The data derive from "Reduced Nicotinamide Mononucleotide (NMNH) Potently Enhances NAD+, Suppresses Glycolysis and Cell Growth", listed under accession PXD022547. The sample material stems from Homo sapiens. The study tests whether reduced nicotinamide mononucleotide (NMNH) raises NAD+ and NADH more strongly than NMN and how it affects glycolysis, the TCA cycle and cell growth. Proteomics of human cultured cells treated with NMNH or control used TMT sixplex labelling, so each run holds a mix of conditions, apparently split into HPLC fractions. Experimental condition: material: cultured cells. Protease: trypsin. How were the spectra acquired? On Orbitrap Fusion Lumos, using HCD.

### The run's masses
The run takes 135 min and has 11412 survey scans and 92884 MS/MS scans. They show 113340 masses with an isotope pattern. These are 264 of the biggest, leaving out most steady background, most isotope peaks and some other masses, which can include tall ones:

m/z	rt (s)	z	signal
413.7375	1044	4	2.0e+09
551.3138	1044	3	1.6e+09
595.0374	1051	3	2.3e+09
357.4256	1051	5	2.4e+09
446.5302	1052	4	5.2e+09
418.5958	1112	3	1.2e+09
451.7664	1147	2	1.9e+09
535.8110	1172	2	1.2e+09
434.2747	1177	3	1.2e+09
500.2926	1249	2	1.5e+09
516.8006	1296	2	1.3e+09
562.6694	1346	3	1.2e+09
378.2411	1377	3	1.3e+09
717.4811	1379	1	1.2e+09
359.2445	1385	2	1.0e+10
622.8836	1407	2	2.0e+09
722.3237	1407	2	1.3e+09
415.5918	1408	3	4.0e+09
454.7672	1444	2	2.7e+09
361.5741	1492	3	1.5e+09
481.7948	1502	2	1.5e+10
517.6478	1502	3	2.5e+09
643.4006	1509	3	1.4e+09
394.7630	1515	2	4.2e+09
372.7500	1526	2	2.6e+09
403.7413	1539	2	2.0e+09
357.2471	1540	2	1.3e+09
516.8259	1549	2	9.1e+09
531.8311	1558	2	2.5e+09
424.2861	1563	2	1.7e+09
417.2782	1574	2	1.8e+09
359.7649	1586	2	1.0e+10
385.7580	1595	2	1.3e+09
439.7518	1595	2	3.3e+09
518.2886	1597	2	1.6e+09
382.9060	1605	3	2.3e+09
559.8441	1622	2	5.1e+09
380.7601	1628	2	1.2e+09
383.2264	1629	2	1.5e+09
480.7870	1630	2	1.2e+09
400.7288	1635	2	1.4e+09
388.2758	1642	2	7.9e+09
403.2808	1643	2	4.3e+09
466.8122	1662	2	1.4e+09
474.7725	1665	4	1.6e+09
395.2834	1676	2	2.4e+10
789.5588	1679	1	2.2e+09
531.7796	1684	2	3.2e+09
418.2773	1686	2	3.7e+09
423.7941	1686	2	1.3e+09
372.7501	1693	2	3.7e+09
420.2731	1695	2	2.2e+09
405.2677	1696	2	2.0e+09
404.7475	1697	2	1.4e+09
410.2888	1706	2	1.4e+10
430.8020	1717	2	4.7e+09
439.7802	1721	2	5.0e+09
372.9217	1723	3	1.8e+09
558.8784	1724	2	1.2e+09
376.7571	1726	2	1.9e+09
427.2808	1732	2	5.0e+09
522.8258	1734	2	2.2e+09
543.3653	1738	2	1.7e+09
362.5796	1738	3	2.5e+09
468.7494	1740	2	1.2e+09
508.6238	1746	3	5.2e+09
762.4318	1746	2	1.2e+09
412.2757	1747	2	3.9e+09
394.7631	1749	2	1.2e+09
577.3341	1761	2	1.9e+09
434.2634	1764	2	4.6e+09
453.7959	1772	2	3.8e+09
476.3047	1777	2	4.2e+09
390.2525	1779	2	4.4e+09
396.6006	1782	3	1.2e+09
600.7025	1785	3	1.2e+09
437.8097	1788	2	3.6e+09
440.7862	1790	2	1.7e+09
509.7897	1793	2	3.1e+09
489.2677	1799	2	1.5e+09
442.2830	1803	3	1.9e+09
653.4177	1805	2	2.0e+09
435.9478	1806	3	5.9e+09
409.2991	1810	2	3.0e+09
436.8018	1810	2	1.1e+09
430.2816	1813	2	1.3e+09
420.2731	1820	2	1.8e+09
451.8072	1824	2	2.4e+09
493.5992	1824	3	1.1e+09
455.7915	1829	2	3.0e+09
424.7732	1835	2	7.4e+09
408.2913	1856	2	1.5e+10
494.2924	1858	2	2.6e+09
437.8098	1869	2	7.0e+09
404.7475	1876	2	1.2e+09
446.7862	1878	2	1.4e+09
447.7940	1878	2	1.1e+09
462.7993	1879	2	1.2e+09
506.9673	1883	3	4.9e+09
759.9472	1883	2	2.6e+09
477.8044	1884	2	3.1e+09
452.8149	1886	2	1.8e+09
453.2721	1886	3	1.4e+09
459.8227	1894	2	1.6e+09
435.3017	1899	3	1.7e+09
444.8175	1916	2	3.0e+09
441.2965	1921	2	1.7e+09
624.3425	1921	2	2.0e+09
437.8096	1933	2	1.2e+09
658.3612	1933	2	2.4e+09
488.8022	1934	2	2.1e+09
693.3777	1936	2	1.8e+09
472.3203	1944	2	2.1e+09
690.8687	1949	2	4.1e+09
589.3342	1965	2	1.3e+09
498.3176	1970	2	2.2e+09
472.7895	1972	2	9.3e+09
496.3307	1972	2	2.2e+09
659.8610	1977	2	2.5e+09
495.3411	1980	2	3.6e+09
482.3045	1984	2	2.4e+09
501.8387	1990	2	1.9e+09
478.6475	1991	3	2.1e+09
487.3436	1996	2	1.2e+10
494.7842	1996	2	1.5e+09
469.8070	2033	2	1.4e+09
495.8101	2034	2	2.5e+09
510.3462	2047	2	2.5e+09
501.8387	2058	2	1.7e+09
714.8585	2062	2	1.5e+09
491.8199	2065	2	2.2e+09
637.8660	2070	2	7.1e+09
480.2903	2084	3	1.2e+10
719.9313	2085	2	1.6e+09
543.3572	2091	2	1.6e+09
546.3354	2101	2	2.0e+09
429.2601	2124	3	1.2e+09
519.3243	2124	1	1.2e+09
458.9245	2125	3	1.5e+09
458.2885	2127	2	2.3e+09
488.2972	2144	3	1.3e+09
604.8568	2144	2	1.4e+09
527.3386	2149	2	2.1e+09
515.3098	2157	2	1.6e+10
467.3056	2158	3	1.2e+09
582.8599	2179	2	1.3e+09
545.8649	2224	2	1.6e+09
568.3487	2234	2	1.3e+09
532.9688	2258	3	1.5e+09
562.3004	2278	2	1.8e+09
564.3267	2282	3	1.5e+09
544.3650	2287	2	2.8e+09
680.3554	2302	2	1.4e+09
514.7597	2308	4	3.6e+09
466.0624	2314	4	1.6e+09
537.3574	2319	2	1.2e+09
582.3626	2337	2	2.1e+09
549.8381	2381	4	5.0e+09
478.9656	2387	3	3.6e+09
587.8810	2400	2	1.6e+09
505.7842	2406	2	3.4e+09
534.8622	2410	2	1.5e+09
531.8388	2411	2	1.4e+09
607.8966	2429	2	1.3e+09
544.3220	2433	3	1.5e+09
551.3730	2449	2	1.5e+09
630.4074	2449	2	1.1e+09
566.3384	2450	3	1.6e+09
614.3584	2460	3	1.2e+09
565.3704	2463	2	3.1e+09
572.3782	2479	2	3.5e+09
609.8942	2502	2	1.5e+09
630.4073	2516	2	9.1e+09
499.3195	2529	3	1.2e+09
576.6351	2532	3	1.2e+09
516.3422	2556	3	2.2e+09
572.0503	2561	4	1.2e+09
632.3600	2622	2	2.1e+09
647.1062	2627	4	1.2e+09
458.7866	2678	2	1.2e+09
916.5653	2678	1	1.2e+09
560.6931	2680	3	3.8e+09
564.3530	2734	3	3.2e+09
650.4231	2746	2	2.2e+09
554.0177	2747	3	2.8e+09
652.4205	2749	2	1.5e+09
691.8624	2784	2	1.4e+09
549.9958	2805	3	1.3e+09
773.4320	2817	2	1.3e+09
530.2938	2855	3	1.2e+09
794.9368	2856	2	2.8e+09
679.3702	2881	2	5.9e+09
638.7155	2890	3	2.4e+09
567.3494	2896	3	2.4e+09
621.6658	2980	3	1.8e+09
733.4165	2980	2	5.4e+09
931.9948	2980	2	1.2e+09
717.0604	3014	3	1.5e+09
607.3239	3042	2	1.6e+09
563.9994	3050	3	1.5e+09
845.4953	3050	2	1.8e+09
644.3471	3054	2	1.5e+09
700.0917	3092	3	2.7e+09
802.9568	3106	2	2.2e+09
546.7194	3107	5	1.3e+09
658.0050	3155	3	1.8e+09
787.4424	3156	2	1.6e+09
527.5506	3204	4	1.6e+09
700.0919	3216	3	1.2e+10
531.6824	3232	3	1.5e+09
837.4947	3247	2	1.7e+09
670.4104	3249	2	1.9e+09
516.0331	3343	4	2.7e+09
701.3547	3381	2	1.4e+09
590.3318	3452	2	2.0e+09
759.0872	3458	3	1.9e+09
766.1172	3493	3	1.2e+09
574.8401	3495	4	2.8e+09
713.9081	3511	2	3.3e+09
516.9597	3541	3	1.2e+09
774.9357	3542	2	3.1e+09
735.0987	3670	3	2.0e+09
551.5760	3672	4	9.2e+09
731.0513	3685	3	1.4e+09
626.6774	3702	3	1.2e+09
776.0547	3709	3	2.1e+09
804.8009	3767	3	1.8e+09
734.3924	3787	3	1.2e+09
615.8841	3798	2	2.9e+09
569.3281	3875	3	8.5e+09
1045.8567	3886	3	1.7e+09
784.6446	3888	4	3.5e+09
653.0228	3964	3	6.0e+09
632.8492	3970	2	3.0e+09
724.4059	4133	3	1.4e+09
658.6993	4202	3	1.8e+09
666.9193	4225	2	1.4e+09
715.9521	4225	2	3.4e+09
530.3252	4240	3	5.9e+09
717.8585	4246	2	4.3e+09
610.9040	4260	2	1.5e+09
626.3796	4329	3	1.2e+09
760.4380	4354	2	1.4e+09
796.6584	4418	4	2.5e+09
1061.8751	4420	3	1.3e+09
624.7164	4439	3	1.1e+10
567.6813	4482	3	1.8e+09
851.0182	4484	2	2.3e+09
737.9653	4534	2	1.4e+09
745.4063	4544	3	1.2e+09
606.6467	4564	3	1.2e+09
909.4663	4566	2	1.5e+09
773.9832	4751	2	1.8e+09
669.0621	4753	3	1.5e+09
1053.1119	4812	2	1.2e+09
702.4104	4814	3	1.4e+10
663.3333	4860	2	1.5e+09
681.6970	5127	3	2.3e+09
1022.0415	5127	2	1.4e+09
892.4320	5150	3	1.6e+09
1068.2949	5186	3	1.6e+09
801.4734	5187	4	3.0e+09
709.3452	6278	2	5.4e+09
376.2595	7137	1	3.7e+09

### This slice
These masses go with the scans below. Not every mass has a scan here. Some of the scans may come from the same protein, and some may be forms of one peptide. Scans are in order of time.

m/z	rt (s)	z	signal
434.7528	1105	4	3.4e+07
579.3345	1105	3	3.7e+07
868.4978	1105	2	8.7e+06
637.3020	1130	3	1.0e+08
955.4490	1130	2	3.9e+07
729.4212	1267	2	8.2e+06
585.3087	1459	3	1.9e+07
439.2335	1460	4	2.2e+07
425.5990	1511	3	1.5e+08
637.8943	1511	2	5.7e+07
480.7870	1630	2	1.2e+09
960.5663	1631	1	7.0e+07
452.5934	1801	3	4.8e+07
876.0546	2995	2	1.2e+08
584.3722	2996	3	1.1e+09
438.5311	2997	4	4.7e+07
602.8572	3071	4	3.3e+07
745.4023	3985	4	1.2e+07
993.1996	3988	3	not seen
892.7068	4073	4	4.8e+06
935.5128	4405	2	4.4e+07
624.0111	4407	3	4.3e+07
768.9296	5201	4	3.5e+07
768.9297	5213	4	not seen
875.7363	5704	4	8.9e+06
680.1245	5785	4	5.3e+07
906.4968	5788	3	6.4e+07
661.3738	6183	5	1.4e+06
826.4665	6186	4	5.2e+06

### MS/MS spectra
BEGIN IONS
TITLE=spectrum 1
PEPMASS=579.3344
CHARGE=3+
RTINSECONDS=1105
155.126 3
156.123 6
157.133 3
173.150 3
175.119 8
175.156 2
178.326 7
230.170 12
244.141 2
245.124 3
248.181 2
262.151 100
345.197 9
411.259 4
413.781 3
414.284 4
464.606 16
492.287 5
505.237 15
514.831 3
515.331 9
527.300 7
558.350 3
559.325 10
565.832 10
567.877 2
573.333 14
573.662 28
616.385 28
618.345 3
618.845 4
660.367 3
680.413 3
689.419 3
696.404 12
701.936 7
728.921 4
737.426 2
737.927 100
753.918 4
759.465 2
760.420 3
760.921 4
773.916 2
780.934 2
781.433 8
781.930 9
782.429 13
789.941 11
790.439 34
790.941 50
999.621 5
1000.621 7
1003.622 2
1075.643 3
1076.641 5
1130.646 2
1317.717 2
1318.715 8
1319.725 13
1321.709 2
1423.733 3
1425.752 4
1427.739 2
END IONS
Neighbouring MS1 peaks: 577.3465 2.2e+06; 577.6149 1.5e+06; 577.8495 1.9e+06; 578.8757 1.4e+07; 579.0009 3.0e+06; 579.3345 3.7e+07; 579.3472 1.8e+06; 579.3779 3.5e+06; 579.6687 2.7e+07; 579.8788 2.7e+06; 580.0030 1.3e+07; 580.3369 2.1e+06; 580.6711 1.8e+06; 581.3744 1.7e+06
What each peak is:
y1: 175.12
whole tag: 230.17
y2-H2O: 244.14
y2-NH3: 245.12
y2: 262.15
b1: 345.20
y8+++: 464.61
y4: 505.24
p-H2O+++: 573.33
p-NH3+++: 573.66
b5++: 616.39
b6++: 680.41
y8++: 696.40
b7-H2O++: 728.92
b7++: 737.93
What it could be:
#1 [+229.1629]-DGK[+229.1629]K[+229.1629]DQDSR	firm

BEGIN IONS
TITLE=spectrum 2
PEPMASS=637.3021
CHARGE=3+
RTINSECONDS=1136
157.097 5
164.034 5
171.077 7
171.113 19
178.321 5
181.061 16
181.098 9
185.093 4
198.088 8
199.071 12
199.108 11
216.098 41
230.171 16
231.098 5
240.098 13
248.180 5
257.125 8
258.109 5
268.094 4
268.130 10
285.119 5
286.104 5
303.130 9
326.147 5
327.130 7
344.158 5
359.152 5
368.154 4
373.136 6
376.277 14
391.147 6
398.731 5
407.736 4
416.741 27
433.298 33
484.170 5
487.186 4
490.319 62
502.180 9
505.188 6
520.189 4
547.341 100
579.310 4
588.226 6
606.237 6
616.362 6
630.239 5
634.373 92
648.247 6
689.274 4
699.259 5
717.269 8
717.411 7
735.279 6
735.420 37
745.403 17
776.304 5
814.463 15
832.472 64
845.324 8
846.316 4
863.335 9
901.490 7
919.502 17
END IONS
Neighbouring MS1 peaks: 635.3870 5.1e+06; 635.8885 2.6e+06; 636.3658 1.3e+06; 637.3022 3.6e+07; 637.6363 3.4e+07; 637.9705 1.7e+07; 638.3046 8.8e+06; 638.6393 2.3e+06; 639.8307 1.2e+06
What each peak is:
SP-CO internal: 157.10
PT-CO internal: 171.11
PT-H2O internal: 181.10
SP internal: 185.09
b2-H2O: 198.09
b2-NH3: 199.07
PT internal: 199.11
b2: 216.10
whole tag: 230.17
TE internal: 231.10
EQ-H2O internal: 240.10
QQ internal: 257.13
EQ internal: 258.11
b3-H2O: 285.12
b3-NH3: 286.10
b3: 303.13
QQS-H2O internal: 326.15
QQS internal: 344.16
b4-NH3: 373.14
y1: 376.28
SSDT internal: 391.15
y7-H2O++: 407.74
y7++: 416.74
y2: 433.30
y3: 490.32
b5: 505.19
y4: 547.34
y10-H2O++: 579.31
b6-H2O: 588.23
b6: 606.24
y5-H2O: 616.36
y5: 634.37
b7-H2O: 717.27
y6-H2O: 717.41
b7: 735.28
y6: 735.42
y7-H2O: 814.46
y7: 832.47
b8-H2O: 845.32
b8-NH3: 846.32
b8: 863.34
y8-H2O: 901.49
y8: 919.50
What it could be:
#1 SQSSDTEQQSPTSGGGK[+229.1629]	firm

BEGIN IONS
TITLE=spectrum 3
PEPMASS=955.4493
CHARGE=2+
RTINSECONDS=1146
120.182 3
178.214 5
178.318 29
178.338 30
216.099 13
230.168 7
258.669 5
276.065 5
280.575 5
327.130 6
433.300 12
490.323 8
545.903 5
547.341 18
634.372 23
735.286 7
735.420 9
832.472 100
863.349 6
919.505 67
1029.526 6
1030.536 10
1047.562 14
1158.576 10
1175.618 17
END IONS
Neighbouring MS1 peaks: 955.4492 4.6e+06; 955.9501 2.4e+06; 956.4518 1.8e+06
The same neutral mass as scan 2, at another charge and at about the same time. Shared peaks include scan 2's b8, y2, y3, y4, y5, y6, y7 and y8.
What each peak is:
b2: 216.10
whole tag: 230.17
y2: 433.30
y3: 490.32
y4: 547.34
y5: 634.37
b7: 735.29
y6: 735.42
y7: 832.47
b8: 863.35
y8: 919.51
y9-NH3: 1030.54
y9: 1047.56
y10-NH3: 1158.58
y10: 1175.62
What it could be:
#1 SQSSDTEQQSPTSGGGK[+229.1629]	firm

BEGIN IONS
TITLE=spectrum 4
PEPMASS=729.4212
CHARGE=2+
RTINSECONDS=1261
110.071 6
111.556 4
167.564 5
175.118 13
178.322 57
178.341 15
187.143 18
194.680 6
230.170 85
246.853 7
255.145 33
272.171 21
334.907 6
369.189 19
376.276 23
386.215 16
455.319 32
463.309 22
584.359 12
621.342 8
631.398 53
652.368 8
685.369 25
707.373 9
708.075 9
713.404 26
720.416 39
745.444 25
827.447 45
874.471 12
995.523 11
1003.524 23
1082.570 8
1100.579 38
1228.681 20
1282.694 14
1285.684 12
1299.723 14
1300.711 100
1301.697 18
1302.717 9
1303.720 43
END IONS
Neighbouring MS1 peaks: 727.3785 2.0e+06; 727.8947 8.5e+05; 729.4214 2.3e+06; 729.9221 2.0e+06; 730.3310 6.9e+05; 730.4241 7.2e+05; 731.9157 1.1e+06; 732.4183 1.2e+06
What each peak is:
whole tag: 230.17
y1: 376.28
b2: 455.32
y2: 463.31
b3: 584.36
y4: 631.40
b4: 713.40
p-H2O++: 720.42
y5: 745.44
b5: 827.45
y7: 1003.52
b8: 1082.57
y8: 1100.58
What it could be:
#1 K[+229.1629]PEENPASK[+229.1629]	good

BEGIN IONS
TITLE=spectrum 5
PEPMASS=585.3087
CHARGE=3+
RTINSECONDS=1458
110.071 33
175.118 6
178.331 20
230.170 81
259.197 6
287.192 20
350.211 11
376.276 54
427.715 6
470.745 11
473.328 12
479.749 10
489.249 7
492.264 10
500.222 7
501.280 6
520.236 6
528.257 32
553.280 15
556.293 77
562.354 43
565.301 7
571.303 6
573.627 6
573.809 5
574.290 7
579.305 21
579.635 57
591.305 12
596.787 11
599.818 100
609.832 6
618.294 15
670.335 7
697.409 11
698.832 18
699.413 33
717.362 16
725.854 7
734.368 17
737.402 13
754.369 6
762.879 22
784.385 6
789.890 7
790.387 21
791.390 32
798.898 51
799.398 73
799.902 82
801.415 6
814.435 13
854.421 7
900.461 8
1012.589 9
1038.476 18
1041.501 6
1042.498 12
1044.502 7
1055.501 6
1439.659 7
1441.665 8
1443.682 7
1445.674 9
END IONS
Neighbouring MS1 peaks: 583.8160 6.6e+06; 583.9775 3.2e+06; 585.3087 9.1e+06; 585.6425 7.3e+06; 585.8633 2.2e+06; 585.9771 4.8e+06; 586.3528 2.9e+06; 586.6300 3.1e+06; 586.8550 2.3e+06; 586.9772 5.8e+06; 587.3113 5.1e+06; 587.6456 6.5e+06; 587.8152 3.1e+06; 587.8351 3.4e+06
What each peak is:
H immonium: 110.07
whole tag: 230.17
a1: 259.20
b1: 287.19
y3++: 350.21
y1: 376.28
b8++: 470.75
b9++: 528.26
b4: 556.29
y2: 562.35
y7++: 571.30
p-H2O+++: 579.31
p-NH3+++: 579.64
y8-NH3++: 591.31
b10++: 596.79
y8++: 599.82
b6: 670.34
y3: 699.41
y11-NH3++: 725.85
y11++: 734.37
b7: 784.39
y4: 814.44
b9-NH3: 1038.48
b9: 1055.50
What it could be:
#1 [+229.1629]-GPGDGGNRDHWK[+229.1629]	firm

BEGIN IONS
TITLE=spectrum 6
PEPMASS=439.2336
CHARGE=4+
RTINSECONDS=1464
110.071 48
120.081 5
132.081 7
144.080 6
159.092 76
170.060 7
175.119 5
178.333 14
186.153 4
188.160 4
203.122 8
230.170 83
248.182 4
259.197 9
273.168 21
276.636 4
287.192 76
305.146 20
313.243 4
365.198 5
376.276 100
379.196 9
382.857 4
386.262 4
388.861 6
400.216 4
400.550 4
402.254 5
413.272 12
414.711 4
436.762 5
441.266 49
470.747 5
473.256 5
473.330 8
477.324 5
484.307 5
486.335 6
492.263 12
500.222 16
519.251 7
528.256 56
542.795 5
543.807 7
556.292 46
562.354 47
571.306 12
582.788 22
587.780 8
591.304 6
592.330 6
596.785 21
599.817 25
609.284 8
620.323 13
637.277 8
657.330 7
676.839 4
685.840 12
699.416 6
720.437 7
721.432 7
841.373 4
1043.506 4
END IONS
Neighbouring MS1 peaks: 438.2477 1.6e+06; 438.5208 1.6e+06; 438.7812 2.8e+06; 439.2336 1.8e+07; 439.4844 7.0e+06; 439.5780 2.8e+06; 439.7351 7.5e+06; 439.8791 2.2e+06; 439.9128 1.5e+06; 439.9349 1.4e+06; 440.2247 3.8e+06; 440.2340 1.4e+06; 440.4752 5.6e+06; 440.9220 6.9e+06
Same neutral mass as scan 5, in a different charge state and at about the same time. The peaks in common include that scan's b8++, b9++, b10++, y1, y2, y3, y7++ and y8++.
What each peak is:
H immonium: 110.07
W immonium: 159.09
whole tag: 230.17
a1: 259.20
y2-NH3++: 273.17
b1: 287.19
y1: 376.28
y8+++: 400.22
y8+++ iso1: 400.55
a3: 413.27
b3: 441.27
b8++: 470.75
b9-H2O++: 519.25
b9++: 528.26
y6++: 542.80
b4: 556.29
y2: 562.35
y7++: 571.31
b10-H2O++: 587.78
y8-NH3++: 591.30
b10++: 596.79
y8++: 599.82
y9++: 657.33
y10-H2O++: 676.84
y10++: 685.84
y3: 699.42
What it could be:
#1 [+229.1629]-GPGDGGNRDHWK[+229.1629]	firm

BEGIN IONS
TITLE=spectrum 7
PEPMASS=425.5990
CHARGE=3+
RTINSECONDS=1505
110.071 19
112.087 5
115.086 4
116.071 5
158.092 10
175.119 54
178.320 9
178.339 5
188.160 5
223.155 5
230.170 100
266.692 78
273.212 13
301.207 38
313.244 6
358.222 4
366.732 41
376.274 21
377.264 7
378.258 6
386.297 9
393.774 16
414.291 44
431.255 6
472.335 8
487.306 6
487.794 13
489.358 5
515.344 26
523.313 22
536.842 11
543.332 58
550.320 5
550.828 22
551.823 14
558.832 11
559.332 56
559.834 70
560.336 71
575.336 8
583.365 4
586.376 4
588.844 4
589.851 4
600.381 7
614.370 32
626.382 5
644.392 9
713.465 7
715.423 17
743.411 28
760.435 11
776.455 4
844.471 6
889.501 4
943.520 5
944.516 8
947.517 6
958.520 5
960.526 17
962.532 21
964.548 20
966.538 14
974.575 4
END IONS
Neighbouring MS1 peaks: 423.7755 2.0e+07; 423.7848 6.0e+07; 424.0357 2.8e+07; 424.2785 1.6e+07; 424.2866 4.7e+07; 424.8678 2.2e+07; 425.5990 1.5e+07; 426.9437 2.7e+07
What each peak is:
R-NH3 immonium: 112.09
y1-NH3: 158.09
y1: 175.12
whole tag: 230.17
y2++: 266.69
a1: 273.21
b1: 301.21
y4-NH3++: 358.22
y4++: 366.73
a2: 386.30
b2: 414.29
y5++: 431.26
EK[+229.1629] internal: 487.31
y6++: 487.79
b3: 543.33
a4: 586.38
b4: 614.37
y3-NH3: 644.39
y4-NH3: 715.42
b5: 743.41
y5-NH3: 844.47
y6: 974.58
What it could be:
#1 [+229.1629]-ALEAEK[+229.1629]R	firm

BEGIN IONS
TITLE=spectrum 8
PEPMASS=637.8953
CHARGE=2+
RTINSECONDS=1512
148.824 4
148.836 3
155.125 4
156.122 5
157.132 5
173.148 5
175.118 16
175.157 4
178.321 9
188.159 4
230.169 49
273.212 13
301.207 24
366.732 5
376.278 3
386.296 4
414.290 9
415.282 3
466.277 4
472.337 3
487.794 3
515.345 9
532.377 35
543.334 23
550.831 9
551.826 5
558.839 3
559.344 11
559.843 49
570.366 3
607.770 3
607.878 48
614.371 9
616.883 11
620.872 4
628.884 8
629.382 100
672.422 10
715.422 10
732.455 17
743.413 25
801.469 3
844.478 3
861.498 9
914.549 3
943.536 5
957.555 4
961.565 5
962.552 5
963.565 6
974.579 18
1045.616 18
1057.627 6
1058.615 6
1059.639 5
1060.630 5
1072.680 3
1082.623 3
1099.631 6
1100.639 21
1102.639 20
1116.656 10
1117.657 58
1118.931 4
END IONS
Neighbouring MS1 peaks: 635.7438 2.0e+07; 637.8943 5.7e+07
The same neutral mass as scan 7, at another charge and at about the same time. Shared peaks include scan 7's b2, b3, b4, b5, y1, y4++, y6 and y6++.
What each peak is:
y1: 175.12
whole tag: 230.17
a1: 273.21
b1: 301.21
y4++: 366.73
a2: 386.30
b2: 414.29
y6++: 487.79
y2: 532.38
b3: 543.33
b4: 614.37
p-H2O++: 628.88
p-NH3++: 629.38
y4-NH3: 715.42
y4: 732.46
b5: 743.41
y5-NH3: 844.48
y5: 861.50
y6-NH3: 957.56
y6: 974.58
What it could be:
#1 [+229.1629]-ALEAEK[+229.1629]R	firm

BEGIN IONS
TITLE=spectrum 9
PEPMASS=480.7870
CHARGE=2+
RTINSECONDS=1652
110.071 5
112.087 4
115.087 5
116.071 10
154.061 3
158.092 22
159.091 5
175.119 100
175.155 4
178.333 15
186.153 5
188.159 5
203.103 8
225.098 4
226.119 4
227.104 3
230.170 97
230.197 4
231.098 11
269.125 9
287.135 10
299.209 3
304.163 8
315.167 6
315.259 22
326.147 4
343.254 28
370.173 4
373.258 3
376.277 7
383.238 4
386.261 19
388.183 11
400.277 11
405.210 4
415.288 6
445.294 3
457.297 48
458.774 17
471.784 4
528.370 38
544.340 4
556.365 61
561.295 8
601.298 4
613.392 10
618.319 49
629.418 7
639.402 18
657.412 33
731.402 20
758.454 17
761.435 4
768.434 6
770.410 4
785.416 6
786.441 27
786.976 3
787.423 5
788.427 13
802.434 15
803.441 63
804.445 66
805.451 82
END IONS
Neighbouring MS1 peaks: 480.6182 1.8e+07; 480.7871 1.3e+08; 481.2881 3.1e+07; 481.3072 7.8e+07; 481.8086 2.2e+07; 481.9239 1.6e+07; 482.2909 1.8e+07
What each peak is:
R-NH3 immonium: 112.09
y1-NH3: 158.09
y1: 175.12
TE-CO internal: 203.10
whole tag: 230.17
TE internal: 231.10
y2-NH3: 287.14
y2: 304.16
GGVT internal: 315.17
a1: 315.26
b1: 343.25
y3-NH3: 388.18
b2: 400.28
y3: 405.21
b3: 457.30
p-H2O++: 471.78
a4: 528.37
b4: 556.37
y5: 561.30
y6-NH3: 601.30
y6: 618.32
a5: 629.42
b5-H2O: 639.40
b5: 657.41
What it could be:
#1 [+229.1629]-IGGVTER	firm

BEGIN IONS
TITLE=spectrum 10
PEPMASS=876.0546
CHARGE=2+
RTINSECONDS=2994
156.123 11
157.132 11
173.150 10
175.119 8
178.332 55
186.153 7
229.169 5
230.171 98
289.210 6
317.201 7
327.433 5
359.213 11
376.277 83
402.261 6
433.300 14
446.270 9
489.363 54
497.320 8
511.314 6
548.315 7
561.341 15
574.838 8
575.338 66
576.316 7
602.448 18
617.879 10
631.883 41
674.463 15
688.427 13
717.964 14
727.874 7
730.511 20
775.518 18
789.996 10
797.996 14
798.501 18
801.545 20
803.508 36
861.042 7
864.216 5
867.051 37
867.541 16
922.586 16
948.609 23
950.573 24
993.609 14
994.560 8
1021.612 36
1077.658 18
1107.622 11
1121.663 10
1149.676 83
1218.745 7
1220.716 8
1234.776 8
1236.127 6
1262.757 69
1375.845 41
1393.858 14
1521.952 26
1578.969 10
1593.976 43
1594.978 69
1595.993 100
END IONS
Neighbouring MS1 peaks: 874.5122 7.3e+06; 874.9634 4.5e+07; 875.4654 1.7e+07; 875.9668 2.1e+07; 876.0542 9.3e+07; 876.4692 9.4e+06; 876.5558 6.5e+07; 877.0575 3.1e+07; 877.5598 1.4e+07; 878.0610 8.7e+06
What each peak is:
whole tag: 230.17
a1: 289.21
b1: 317.20
y1: 376.28
y2: 489.36
b5++: 511.31
b6++: 575.34
y3: 602.45
b7++: 631.88
b2: 674.46
b8++: 688.43
y8++: 717.96
y4: 730.51
a3: 775.52
y5: 801.55
b3: 803.51
p-H2O++: 867.05
p-NH3++: 867.54
a4: 922.59
y6: 948.61
b4: 950.57
b5: 1021.61
y7: 1077.66
b6: 1149.68
b7: 1262.76
b8: 1375.85
What it could be:
#1 [+229.1629]-SK[+229.1629]EFAQIIK[+229.1629]	firm

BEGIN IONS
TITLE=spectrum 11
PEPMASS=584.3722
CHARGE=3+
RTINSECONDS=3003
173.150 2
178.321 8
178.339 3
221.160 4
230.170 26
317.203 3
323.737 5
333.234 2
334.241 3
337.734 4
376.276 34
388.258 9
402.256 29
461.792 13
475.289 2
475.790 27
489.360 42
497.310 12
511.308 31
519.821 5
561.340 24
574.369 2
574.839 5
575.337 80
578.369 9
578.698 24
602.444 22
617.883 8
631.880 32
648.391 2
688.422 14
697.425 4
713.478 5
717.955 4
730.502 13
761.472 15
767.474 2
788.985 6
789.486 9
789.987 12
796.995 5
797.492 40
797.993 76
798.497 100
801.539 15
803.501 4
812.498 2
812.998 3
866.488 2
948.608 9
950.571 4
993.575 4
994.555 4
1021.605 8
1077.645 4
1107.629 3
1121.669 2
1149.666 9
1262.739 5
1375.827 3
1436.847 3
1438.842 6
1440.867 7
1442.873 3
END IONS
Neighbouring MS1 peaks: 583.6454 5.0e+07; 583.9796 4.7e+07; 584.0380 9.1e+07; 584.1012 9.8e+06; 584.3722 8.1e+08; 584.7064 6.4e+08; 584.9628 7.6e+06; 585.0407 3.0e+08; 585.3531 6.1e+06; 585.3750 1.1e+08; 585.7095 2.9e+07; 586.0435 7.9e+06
The same neutral mass as scan 10, in a different charge state and at about the same time. Recurring here: scan 10's y1, y2, y3, y4, y5, y6, y7 and y8++.
What each peak is:
whole tag: 230.17
b1: 317.20
b2++: 337.73
y1: 376.28
b3++: 402.26
b4++: 475.79
y2: 489.36
b5++: 511.31
b6++: 575.34
p-H2O+++: 578.37
p-NH3+++: 578.70
y3: 602.44
b7++: 631.88
b8++: 688.42
y4-NH3: 713.48
y8++: 717.96
y4: 730.50
y5: 801.54
b3: 803.50
y6: 948.61
b4: 950.57
b5: 1021.61
y7: 1077.65
a6: 1121.67
b6: 1149.67
b7: 1262.74
b8: 1375.83
What it could be:
#1 [+229.1629]-SK[+229.1629]EFAQIIK[+229.1629]	firm

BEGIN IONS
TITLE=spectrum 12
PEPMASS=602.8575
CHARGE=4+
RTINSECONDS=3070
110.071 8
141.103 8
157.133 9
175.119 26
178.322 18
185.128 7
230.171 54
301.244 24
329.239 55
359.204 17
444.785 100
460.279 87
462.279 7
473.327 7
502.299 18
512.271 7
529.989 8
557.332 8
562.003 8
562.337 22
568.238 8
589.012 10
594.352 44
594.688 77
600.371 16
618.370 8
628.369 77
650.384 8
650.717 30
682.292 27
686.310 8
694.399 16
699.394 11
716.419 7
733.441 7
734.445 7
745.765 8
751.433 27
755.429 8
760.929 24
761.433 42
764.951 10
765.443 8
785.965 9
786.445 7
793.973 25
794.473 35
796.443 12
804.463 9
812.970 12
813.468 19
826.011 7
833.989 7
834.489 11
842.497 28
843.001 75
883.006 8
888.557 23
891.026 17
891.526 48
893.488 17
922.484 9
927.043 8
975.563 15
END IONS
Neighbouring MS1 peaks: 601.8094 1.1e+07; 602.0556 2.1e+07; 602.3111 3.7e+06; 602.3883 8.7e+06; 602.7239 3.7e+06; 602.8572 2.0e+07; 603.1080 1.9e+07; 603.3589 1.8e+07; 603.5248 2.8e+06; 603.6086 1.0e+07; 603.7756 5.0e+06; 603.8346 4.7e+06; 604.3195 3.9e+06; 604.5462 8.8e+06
What each peak is:
y1: 175.12
whole tag: 230.17
a1: 301.24
b1: 329.24
y5++: 444.79
b2: 460.28
y6++: 502.30
b3: 557.33
y10+++: 562.00
y11+++: 594.35
y11+++ iso1: 594.69
a4: 600.37
b4: 628.37
y13+++: 650.38
b10++: 760.93
b10++ iso1: 761.43
y9++: 793.97
y9++ iso1: 794.47
b11++: 796.44
b6-H2O: 804.46
y10-NH3++: 833.99
y10-NH3++ iso1: 834.49
y10++: 842.50
y5: 888.56
y11++: 891.03
PPPK[+229.1629]EN[+0.9840] internal: 893.49
What it could be:
#1 [+229.1629]-VMPAPPPK[+229.1629]EN[+0.9840]AWVK[+229.1629]R	firm

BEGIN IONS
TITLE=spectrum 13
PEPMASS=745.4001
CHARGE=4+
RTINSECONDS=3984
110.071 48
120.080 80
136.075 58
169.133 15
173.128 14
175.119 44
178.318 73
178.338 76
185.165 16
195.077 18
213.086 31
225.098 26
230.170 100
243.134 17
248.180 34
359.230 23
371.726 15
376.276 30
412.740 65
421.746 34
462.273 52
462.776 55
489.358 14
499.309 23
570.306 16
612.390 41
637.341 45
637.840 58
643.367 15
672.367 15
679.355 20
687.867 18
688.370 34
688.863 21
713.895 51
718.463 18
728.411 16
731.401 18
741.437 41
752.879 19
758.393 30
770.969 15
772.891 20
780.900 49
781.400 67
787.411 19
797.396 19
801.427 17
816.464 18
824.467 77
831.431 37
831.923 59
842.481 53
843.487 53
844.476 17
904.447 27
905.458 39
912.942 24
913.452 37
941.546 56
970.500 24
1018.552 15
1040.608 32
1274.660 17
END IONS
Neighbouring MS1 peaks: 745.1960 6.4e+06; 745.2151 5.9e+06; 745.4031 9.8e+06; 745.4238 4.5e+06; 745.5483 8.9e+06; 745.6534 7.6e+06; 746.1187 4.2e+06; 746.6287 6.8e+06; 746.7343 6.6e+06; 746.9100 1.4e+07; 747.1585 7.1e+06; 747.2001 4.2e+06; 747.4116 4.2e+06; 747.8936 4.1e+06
What each peak is:
Y immonium: 136.08
y1: 175.12
whole tag: 230.17
y4++: 359.23
b3: 499.31
b4: 612.39
y9++: 637.34
y9++ iso1: 637.84
y10-NH3++: 679.36
y10++: 687.87
y10++ iso1: 688.37
b5: 741.44
y12++: 780.90
y12++ iso1: 781.40
b6-H2O: 824.47
y13++: 831.43
b6: 842.48
b6 iso1: 843.49
y14-NH3++: 904.45
y14++: 912.94
b7: 941.55
b8: 1040.61
What it could be:
#1 [+229.1629]-APTIETVVLYTGETPSEQDQGK[+229.1629]R at M+1	tentative
#2 [+229.1629]-APTIETVVLYTGETPSEQ[+0.9840]DQGK[+229.1629]R	speculative
#3 [+229.1629]-APTIETVVLYTGETPSEQDQ[+0.9840]GK[+229.1629]R	speculative

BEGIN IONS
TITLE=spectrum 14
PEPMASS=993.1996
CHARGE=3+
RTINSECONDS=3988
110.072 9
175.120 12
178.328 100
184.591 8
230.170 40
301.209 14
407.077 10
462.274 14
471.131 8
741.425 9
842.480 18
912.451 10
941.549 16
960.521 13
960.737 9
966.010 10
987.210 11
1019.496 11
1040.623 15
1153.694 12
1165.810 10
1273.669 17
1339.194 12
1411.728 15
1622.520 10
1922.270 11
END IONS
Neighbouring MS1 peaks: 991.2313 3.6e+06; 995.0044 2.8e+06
What each peak is:
y1: 175.12
whole tag: 230.17
b1: 301.21
b5: 741.43
b6: 842.48
b7: 941.55
p-H2O+++: 987.21
b8: 1040.62
b9: 1153.69
y9: 1273.67
y22++: 1339.19
What it could be:
#1 [+229.1629]-APTIETVVLYTGETPSEQDQGK[+229.1629]R	good

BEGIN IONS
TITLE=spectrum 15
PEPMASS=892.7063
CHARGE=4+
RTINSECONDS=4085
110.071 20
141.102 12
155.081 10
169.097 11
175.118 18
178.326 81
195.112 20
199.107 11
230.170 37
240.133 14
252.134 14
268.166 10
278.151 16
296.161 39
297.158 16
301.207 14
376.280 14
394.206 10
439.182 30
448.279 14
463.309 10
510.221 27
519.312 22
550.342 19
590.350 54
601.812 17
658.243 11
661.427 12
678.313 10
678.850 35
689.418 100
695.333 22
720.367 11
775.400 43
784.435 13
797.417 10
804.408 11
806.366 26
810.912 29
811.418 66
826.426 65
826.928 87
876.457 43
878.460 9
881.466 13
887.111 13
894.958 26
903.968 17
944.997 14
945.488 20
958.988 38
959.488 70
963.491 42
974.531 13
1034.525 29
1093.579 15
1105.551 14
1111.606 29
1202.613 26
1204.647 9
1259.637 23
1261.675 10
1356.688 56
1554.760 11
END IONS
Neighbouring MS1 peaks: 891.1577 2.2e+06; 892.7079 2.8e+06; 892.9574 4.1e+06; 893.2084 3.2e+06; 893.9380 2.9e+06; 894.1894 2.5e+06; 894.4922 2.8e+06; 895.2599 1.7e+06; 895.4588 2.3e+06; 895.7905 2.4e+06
What each peak is:
H immonium: 110.07
AP-CO internal: 141.10
PG internal: 155.08
AP internal: 169.10
y1: 175.12
PP internal: 195.11
PT internal: 199.11
whole tag: 230.17
APA internal: 240.13
PGP internal: 252.13
AVP internal: 268.17
PPT-H2O internal: 278.15
PPT internal: 296.16
b1: 301.21
PAQP internal: 394.21
PPED internal: 439.18
b2: 448.28
PPEDA internal: 510.22
b3: 519.31
b4: 590.35
y11++: 601.81
a5: 661.43
y13++: 678.85
b5: 689.42
y14-H2O++: 720.37
b13++: 775.40
b14++: 810.91
y16++: 826.43
y16++ iso1: 826.93
y7: 876.46
b16++: 894.96
y8-H2O: 945.49
b17++: 958.99
b17++ iso1: 959.49
y8: 963.49
y9: 1034.53
y10: 1105.55
b9: 1111.61
y11: 1202.61
y12: 1259.64
y13: 1356.69
What it could be:
#1 [+229.1629]-AFAAVPTSHPPEDAPAQPPTPGPAASPEQLSFR	firm

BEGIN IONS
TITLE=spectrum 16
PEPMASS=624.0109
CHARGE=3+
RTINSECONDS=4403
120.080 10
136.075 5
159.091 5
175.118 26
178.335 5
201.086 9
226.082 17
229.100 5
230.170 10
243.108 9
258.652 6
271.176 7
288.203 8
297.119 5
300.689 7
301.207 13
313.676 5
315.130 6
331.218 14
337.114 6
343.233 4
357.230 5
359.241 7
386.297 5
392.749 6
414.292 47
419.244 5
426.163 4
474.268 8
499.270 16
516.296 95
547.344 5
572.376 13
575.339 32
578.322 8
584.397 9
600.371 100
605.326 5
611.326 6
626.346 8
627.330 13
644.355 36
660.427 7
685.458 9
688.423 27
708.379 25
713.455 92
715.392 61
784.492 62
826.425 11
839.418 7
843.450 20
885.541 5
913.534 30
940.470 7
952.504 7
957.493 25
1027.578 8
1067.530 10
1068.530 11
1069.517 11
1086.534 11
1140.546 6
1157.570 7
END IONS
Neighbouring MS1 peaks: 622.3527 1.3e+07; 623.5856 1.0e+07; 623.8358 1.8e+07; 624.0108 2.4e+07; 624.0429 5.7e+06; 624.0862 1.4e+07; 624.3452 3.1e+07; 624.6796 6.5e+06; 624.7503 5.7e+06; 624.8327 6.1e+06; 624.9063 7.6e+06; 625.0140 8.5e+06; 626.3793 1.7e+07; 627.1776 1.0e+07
What each peak is:
W immonium: 159.09
y1: 175.12
AE internal: 201.09
PM internal: 229.10
whole tag: 230.17
NQ internal: 243.11
y4++: 258.65
y2-NH3: 271.18
y2: 288.20
AEN-H2O internal: 297.12
b1: 301.21
AEN internal: 315.13
a2: 386.30
b2: 414.29
y3: 419.24
y4-NH3: 499.27
y4: 516.30
a3: 572.38
b3: 600.37
y5-NH3: 627.33
y5: 644.36
a4: 685.46
b4: 713.46
y6: 715.39
b5: 784.49
y7-NH3: 826.43
y7: 843.45
a6: 885.54
b6: 913.53
y8-NH3: 940.47
y8: 957.49
b7: 1027.58
y9-H2O: 1068.53
y9-NH3: 1069.52
y9: 1086.53
y10-NH3: 1140.55
y10: 1157.57
What it could be:
#1 [+229.1629]-ALWLAENQAQPMLR	firm

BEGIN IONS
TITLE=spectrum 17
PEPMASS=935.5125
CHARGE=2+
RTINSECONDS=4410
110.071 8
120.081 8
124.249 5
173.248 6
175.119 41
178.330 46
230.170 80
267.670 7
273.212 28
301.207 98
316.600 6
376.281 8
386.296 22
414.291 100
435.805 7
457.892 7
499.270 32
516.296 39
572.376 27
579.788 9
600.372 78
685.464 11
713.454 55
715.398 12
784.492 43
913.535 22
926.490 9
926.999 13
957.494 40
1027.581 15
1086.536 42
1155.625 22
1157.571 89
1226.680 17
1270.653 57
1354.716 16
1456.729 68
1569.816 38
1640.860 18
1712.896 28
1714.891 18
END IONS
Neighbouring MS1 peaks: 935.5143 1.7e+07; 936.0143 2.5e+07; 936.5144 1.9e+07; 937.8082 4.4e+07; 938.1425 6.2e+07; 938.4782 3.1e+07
Same neutral mass as scan 16, at another charge and at about the same time. Shared peaks include scan 16's b6, b7, y1, y4, y6, y8, y9 and y10.
What each peak is:
y1: 175.12
whole tag: 230.17
a1: 273.21
b1: 301.21
a2: 386.30
b2: 414.29
y4-NH3: 499.27
y4: 516.30
a3: 572.38
b3: 600.37
a4: 685.46
b4: 713.45
y6: 715.40
b5: 784.49
b6: 913.54
p-NH3++: 927.00
y8: 957.49
b7: 1027.58
y9: 1086.54
b8: 1155.63
y10: 1157.57
b9: 1226.68
y11: 1270.65
y12: 1456.73
y13: 1569.82
What it could be:
#1 [+229.1629]-ALWLAENQAQPMLR	firm

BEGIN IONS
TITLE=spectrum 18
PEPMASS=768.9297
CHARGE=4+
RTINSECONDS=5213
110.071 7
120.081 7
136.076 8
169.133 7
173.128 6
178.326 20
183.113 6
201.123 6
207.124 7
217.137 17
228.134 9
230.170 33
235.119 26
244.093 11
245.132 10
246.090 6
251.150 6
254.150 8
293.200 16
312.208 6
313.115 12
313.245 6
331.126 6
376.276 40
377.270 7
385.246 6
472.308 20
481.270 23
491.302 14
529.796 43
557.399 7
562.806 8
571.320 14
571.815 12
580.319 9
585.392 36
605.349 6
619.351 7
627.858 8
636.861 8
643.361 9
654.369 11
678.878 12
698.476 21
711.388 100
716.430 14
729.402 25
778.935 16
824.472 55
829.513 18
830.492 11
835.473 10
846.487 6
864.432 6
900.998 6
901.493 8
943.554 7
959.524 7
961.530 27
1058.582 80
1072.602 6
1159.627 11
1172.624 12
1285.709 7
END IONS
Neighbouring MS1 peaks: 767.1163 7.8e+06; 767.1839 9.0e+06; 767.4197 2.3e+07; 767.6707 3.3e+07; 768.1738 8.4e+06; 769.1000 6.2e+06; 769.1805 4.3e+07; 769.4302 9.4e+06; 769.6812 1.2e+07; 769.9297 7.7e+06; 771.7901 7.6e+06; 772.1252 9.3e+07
What each peak is:
H immonium: 110.07
Y immonium: 136.08
SL-CO internal: 173.13
SL-H2O internal: 183.11
SL internal: 201.12
PH-CO internal: 207.12
LM-CO internal: 217.14
b2: 228.13
whole tag: 230.17
PH internal: 235.12
NE internal: 244.09
LM internal: 245.13
MN internal: 246.09
HI internal: 251.15
b3++: 293.20
NES-H2O internal: 313.12
NES internal: 331.13
y1: 376.28
LVTA internal: 385.25
NK[+229.1629] internal: 472.31
y6++: 481.27
y2: 491.30
y7++: 529.80
a3: 557.40
b8-H2O++: 571.32
b8++: 580.32
b3: 585.39
b9-H2O++: 627.86
b9++: 636.86
y9++: 643.36
y3: 654.37
y10++: 678.88
b4: 698.48
y4: 711.39
NK[+229.1629]LM internal: 716.43
y11++: 729.40
y12++: 778.94
y5: 824.47
b5: 829.51
y13++: 835.47
y14++: 901.00
y14++ iso1: 901.49
b6: 943.55
y6: 961.53
y7: 1058.58
b7: 1072.60
b8: 1159.63
y8: 1172.62
y9: 1285.71
What it could be:
#1 INK[+229.1629]LMNESLMLVTALNPHIGYDK[+229.1629]	firm

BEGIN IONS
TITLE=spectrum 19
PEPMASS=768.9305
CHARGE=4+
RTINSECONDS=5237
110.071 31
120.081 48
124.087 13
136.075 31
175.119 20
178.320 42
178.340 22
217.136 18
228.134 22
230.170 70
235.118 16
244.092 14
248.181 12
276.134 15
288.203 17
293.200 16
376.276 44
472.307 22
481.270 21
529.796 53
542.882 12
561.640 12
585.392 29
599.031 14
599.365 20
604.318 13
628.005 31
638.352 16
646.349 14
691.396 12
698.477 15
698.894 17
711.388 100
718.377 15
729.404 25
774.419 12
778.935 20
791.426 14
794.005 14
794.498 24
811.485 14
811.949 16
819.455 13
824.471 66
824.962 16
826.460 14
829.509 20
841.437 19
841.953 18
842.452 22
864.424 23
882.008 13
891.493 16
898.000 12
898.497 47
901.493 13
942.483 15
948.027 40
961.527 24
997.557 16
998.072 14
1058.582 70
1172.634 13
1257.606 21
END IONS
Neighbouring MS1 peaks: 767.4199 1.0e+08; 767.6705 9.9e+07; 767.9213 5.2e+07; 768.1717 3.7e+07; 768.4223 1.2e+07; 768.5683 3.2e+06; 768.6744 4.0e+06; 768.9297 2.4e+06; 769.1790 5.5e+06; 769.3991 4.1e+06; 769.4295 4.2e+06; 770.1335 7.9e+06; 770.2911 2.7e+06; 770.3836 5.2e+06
The same precursor as scan 18 and at about the same time. The peaks in common include scan 18's y5, y6, y6++, y7, y7++, y8, y11++ and y12++.
What each peak is:
H immonium: 110.07
Y immonium: 136.08
b2: 228.13
whole tag: 230.17
b3++: 293.20
y1: 376.28
y6++: 481.27
y7++: 529.80
b3: 585.39
b4: 698.48
y4: 711.39
y11++: 729.40
y12++: 778.94
y5: 824.47
y6: 961.53
y7: 1058.58
y8: 1172.63
What it could be:
#1 INK[+229.1629]LMNESLMLVTALNPHIGYDK[+229.1629]	firm

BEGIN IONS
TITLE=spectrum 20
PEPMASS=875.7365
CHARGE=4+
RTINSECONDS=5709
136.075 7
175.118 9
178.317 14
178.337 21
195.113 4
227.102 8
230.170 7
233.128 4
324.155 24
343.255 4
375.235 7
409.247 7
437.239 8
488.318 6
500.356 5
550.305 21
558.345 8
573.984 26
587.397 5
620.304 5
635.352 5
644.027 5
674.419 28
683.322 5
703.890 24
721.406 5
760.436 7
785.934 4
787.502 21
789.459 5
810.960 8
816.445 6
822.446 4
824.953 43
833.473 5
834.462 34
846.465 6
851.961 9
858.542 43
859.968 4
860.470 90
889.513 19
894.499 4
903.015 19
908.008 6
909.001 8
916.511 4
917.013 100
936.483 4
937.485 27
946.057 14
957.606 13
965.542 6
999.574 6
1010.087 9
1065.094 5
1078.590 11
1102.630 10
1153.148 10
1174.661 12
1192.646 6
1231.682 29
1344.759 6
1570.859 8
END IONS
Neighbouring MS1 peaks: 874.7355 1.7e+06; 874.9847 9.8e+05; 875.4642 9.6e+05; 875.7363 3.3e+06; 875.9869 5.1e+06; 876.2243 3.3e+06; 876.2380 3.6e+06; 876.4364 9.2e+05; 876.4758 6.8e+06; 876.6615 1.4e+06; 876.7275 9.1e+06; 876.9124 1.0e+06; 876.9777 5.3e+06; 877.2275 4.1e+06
What each peak is:
y1: 175.12
PP internal: 195.11
PE internal: 227.10
whole tag: 230.17
PPE internal: 324.16
b1: 343.26
y3: 375.24
LPPE internal: 437.24
y4: 488.32
b12+++: 550.31
b3: 558.35
b13+++: 573.98
b9++: 635.35
b15+++: 644.03
y6: 674.42
b10++: 703.89
b11++: 760.44
y15++: 785.93
y7: 787.50
b12-NH3++: 816.45
b12++: 824.95
y16++: 834.46
b13-NH3++: 851.96
y8: 858.54
b13++: 860.47
b14-H2O++: 908.01
b14++: 917.01
y9: 957.61
b15++: 965.54
b7: 999.57
b17++: 1078.59
y11: 1174.66
y12: 1231.68
y13: 1344.76
y15: 1570.86
What it could be:
#1 [+229.1629]-LTNLNVDRNHLEALPPEIGGC[+57.0215]VALSVLSLR	firm

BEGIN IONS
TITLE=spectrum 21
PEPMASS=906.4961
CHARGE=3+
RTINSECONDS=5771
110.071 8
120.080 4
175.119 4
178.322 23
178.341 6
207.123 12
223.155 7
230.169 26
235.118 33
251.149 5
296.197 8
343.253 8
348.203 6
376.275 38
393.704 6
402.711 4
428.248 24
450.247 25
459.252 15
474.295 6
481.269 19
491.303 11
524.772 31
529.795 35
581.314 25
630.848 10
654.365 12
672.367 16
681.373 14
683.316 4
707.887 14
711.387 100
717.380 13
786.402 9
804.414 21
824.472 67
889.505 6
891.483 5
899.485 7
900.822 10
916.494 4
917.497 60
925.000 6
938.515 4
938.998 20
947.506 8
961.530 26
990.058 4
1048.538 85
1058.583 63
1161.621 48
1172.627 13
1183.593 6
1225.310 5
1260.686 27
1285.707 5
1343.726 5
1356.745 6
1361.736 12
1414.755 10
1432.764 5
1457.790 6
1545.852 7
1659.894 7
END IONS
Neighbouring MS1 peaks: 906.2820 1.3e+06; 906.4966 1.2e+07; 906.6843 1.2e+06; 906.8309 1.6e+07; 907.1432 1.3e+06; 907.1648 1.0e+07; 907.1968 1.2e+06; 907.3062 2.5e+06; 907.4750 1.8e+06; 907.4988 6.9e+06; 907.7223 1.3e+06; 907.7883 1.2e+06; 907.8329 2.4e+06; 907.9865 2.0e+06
Compared with scan 18, this peptide measures about 355.22 Da lighter. The peaks in common include that scan's y4, y5, y6, y6++, y7, y7++, y8 and y9. Shifted by that mass: scan 18's b4 to 343.25 (b1 here), b5 to 474.30 (b2 here), b7 to 717.38 (b4 here), b8 to 804.41 (b5 here).
What each peak is:
H immonium: 110.07
PH-CO internal: 207.12
HI-CO internal: 223.16
whole tag: 230.17
PH internal: 235.12
HI internal: 251.15
b1: 343.25
PHI internal: 348.20
y1: 376.28
b2: 474.30
y6++: 481.27
y2: 491.30
y7++: 529.80
y3: 654.37
PHIGYD internal: 683.32
y4: 711.39
b4: 717.38
b5-H2O: 786.40
b5: 804.41
y5: 824.47
a6: 889.51
b6-H2O: 899.49
p-NH3+++: 900.82
b6: 917.50
b15-NH3++: 939.00
b15++: 947.51
y6: 961.53
b7: 1048.54
y7: 1058.58
b8: 1161.62
y8: 1172.63
b9: 1260.69
y9: 1285.71
b10-H2O: 1343.73
y10: 1356.75
b10: 1361.74
b11-H2O: 1414.76
b11: 1432.76
y11: 1457.79
b12: 1545.85
b13: 1659.89
What it could be:
#1 [+229.1629]-LMNESLMLVTALNPHIGYDK[+229.1629]	firm

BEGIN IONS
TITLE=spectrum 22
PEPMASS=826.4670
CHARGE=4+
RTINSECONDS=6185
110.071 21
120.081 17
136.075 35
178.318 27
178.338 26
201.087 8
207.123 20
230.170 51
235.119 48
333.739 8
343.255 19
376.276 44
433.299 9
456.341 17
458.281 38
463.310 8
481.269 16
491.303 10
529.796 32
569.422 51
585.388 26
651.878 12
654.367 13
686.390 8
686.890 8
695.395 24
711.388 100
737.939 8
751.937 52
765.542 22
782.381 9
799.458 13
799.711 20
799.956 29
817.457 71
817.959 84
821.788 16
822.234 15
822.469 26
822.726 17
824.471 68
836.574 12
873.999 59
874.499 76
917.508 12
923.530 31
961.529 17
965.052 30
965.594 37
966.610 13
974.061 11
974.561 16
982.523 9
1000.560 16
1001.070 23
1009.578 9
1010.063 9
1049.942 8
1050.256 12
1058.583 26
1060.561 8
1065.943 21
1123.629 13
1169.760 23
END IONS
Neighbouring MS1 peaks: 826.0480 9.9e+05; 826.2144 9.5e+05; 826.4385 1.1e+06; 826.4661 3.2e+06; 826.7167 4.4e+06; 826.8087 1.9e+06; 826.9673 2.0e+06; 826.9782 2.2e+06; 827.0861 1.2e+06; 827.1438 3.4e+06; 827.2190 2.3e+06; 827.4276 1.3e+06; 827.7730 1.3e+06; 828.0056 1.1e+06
Against scan 19, the neutral mass is about 230.15 Da heavier. Shared peaks include that scan's y1, y4, y5, y6, y6++, y7 and y7++. Shifted by that mass: that scan's b2 to 458.28.
What each peak is:
H immonium: 110.07
Y immonium: 136.08
PH-CO internal: 207.12
whole tag: 230.17
PH internal: 235.12
b1: 343.26
y1: 376.28
b2: 458.28
y6++: 481.27
y2: 491.30
y7++: 529.80
b7++: 651.88
y3: 654.37
b8-H2O++: 686.39
b8-H2O++ iso1: 686.89
b8++: 695.40
y4: 711.39
b9++: 751.94
b10++: 817.46
b10++ iso1: 817.96
y5: 824.47
b11++: 874.00
b11++ iso1: 874.50
b12++: 923.53
y6: 961.53
b13-H2O++: 965.05
b13++: 974.06
b13++ iso1: 974.56
b14++: 1009.58
y7: 1058.58
What it could be:
#1 [+229.1629]-IN[+0.9840]K[+229.1629]LMNESLMLVTALNPHIGYDK[+229.1629]	good

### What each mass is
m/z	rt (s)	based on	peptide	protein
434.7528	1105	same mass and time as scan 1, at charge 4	[+229.1629]-DGK[+229.1629]K[+229.1629]DQDSR	EIF4B
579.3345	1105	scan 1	[+229.1629]-DGK[+229.1629]K[+229.1629]DQDSR	EIF4B
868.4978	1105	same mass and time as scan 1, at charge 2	[+229.1629]-DGK[+229.1629]K[+229.1629]DQDSR	EIF4B
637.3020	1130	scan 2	SQSSDTEQQSPTSGGGK[+229.1629]	EIF4B
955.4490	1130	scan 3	SQSSDTEQQSPTSGGGK[+229.1629]	EIF4B
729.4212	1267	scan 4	K[+229.1629]PEENPASK[+229.1629]	EIF4B
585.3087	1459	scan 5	[+229.1629]-GPGDGGNRDHWK[+229.1629]	EIF4B
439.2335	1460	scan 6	[+229.1629]-GPGDGGNRDHWK[+229.1629]	EIF4B
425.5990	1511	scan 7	[+229.1629]-ALEAEK[+229.1629]R	SCRIB
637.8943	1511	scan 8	[+229.1629]-ALEAEK[+229.1629]R	SCRIB
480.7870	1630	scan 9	[+229.1629]-IGGVTER	FH
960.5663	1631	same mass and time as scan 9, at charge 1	[+229.1629]-IGGVTER	FH
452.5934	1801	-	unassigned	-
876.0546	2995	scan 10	[+229.1629]-SK[+229.1629]EFAQIIK[+229.1629]	FH
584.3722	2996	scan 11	[+229.1629]-SK[+229.1629]EFAQIIK[+229.1629]	FH
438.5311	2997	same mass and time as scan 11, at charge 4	[+229.1629]-SK[+229.1629]EFAQIIK[+229.1629]	FH
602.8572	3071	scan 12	[+229.1629]-VMPAPPPK[+229.1629]EN[+0.9840]AWVK[+229.1629]R	EIF4B
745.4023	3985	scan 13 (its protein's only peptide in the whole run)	[+229.1629]-APTIETVVLYTGETPSEQDQGK[+229.1629]R at M+1 (modification uncertain)	MRPL32 (rests on one peptide)
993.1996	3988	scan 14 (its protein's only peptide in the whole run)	[+229.1629]-APTIETVVLYTGETPSEQDQGK[+229.1629]R	MRPL32 (rests on one peptide)
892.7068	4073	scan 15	[+229.1629]-AFAAVPTSHPPEDAPAQPPTPGPAASPEQLSFR	SCRIB
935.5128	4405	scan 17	[+229.1629]-ALWLAENQAQPMLR	SCRIB
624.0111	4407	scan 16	[+229.1629]-ALWLAENQAQPMLR	SCRIB
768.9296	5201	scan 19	INK[+229.1629]LMNESLMLVTALNPHIGYDK[+229.1629]	FH
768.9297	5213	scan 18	INK[+229.1629]LMNESLMLVTALNPHIGYDK[+229.1629]	FH
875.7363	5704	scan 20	[+229.1629]-LTNLNVDRNHLEALPPEIGGC[+57.0215]VALSVLSLR	SCRIB
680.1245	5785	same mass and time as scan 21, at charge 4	[+229.1629]-LMNESLMLVTALNPHIGYDK[+229.1629]	FH
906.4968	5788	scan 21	[+229.1629]-LMNESLMLVTALNPHIGYDK[+229.1629]	FH
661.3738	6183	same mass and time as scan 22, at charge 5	[+229.1629]-IN[+0.9840]K[+229.1629]LMNESLMLVTALNPHIGYDK[+229.1629]	FH
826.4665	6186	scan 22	[+229.1629]-IN[+0.9840]K[+229.1629]LMNESLMLVTALNPHIGYDK[+229.1629]	FH

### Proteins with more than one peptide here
- Scans 1, 2, 3, 4, 5, 6 and 12: 5 peptides of Eukaryotic translation initiation factor 4B (EIF4B, P23588). These scans cover residues 473-487, 495-511, 546-557, 563-571 and 578-586 of its 611 residues.
- Scans 7, 8, 15, 16, 17 and 20: 4 peptides of Protein scribble homolog (SCRIB, Q14160). These scans cover residues 314-343, 384-397, 1323-1355 and 1492-1498 of its 1655 residues.
- Scans 9, 10, 11, 18, 19, 21 and 22: 4 peptides of Fumarate hydratase, mitochondrial (FH, P07954). These scans cover residues 81-87, 222-230 and 445-467 of its 510 residues.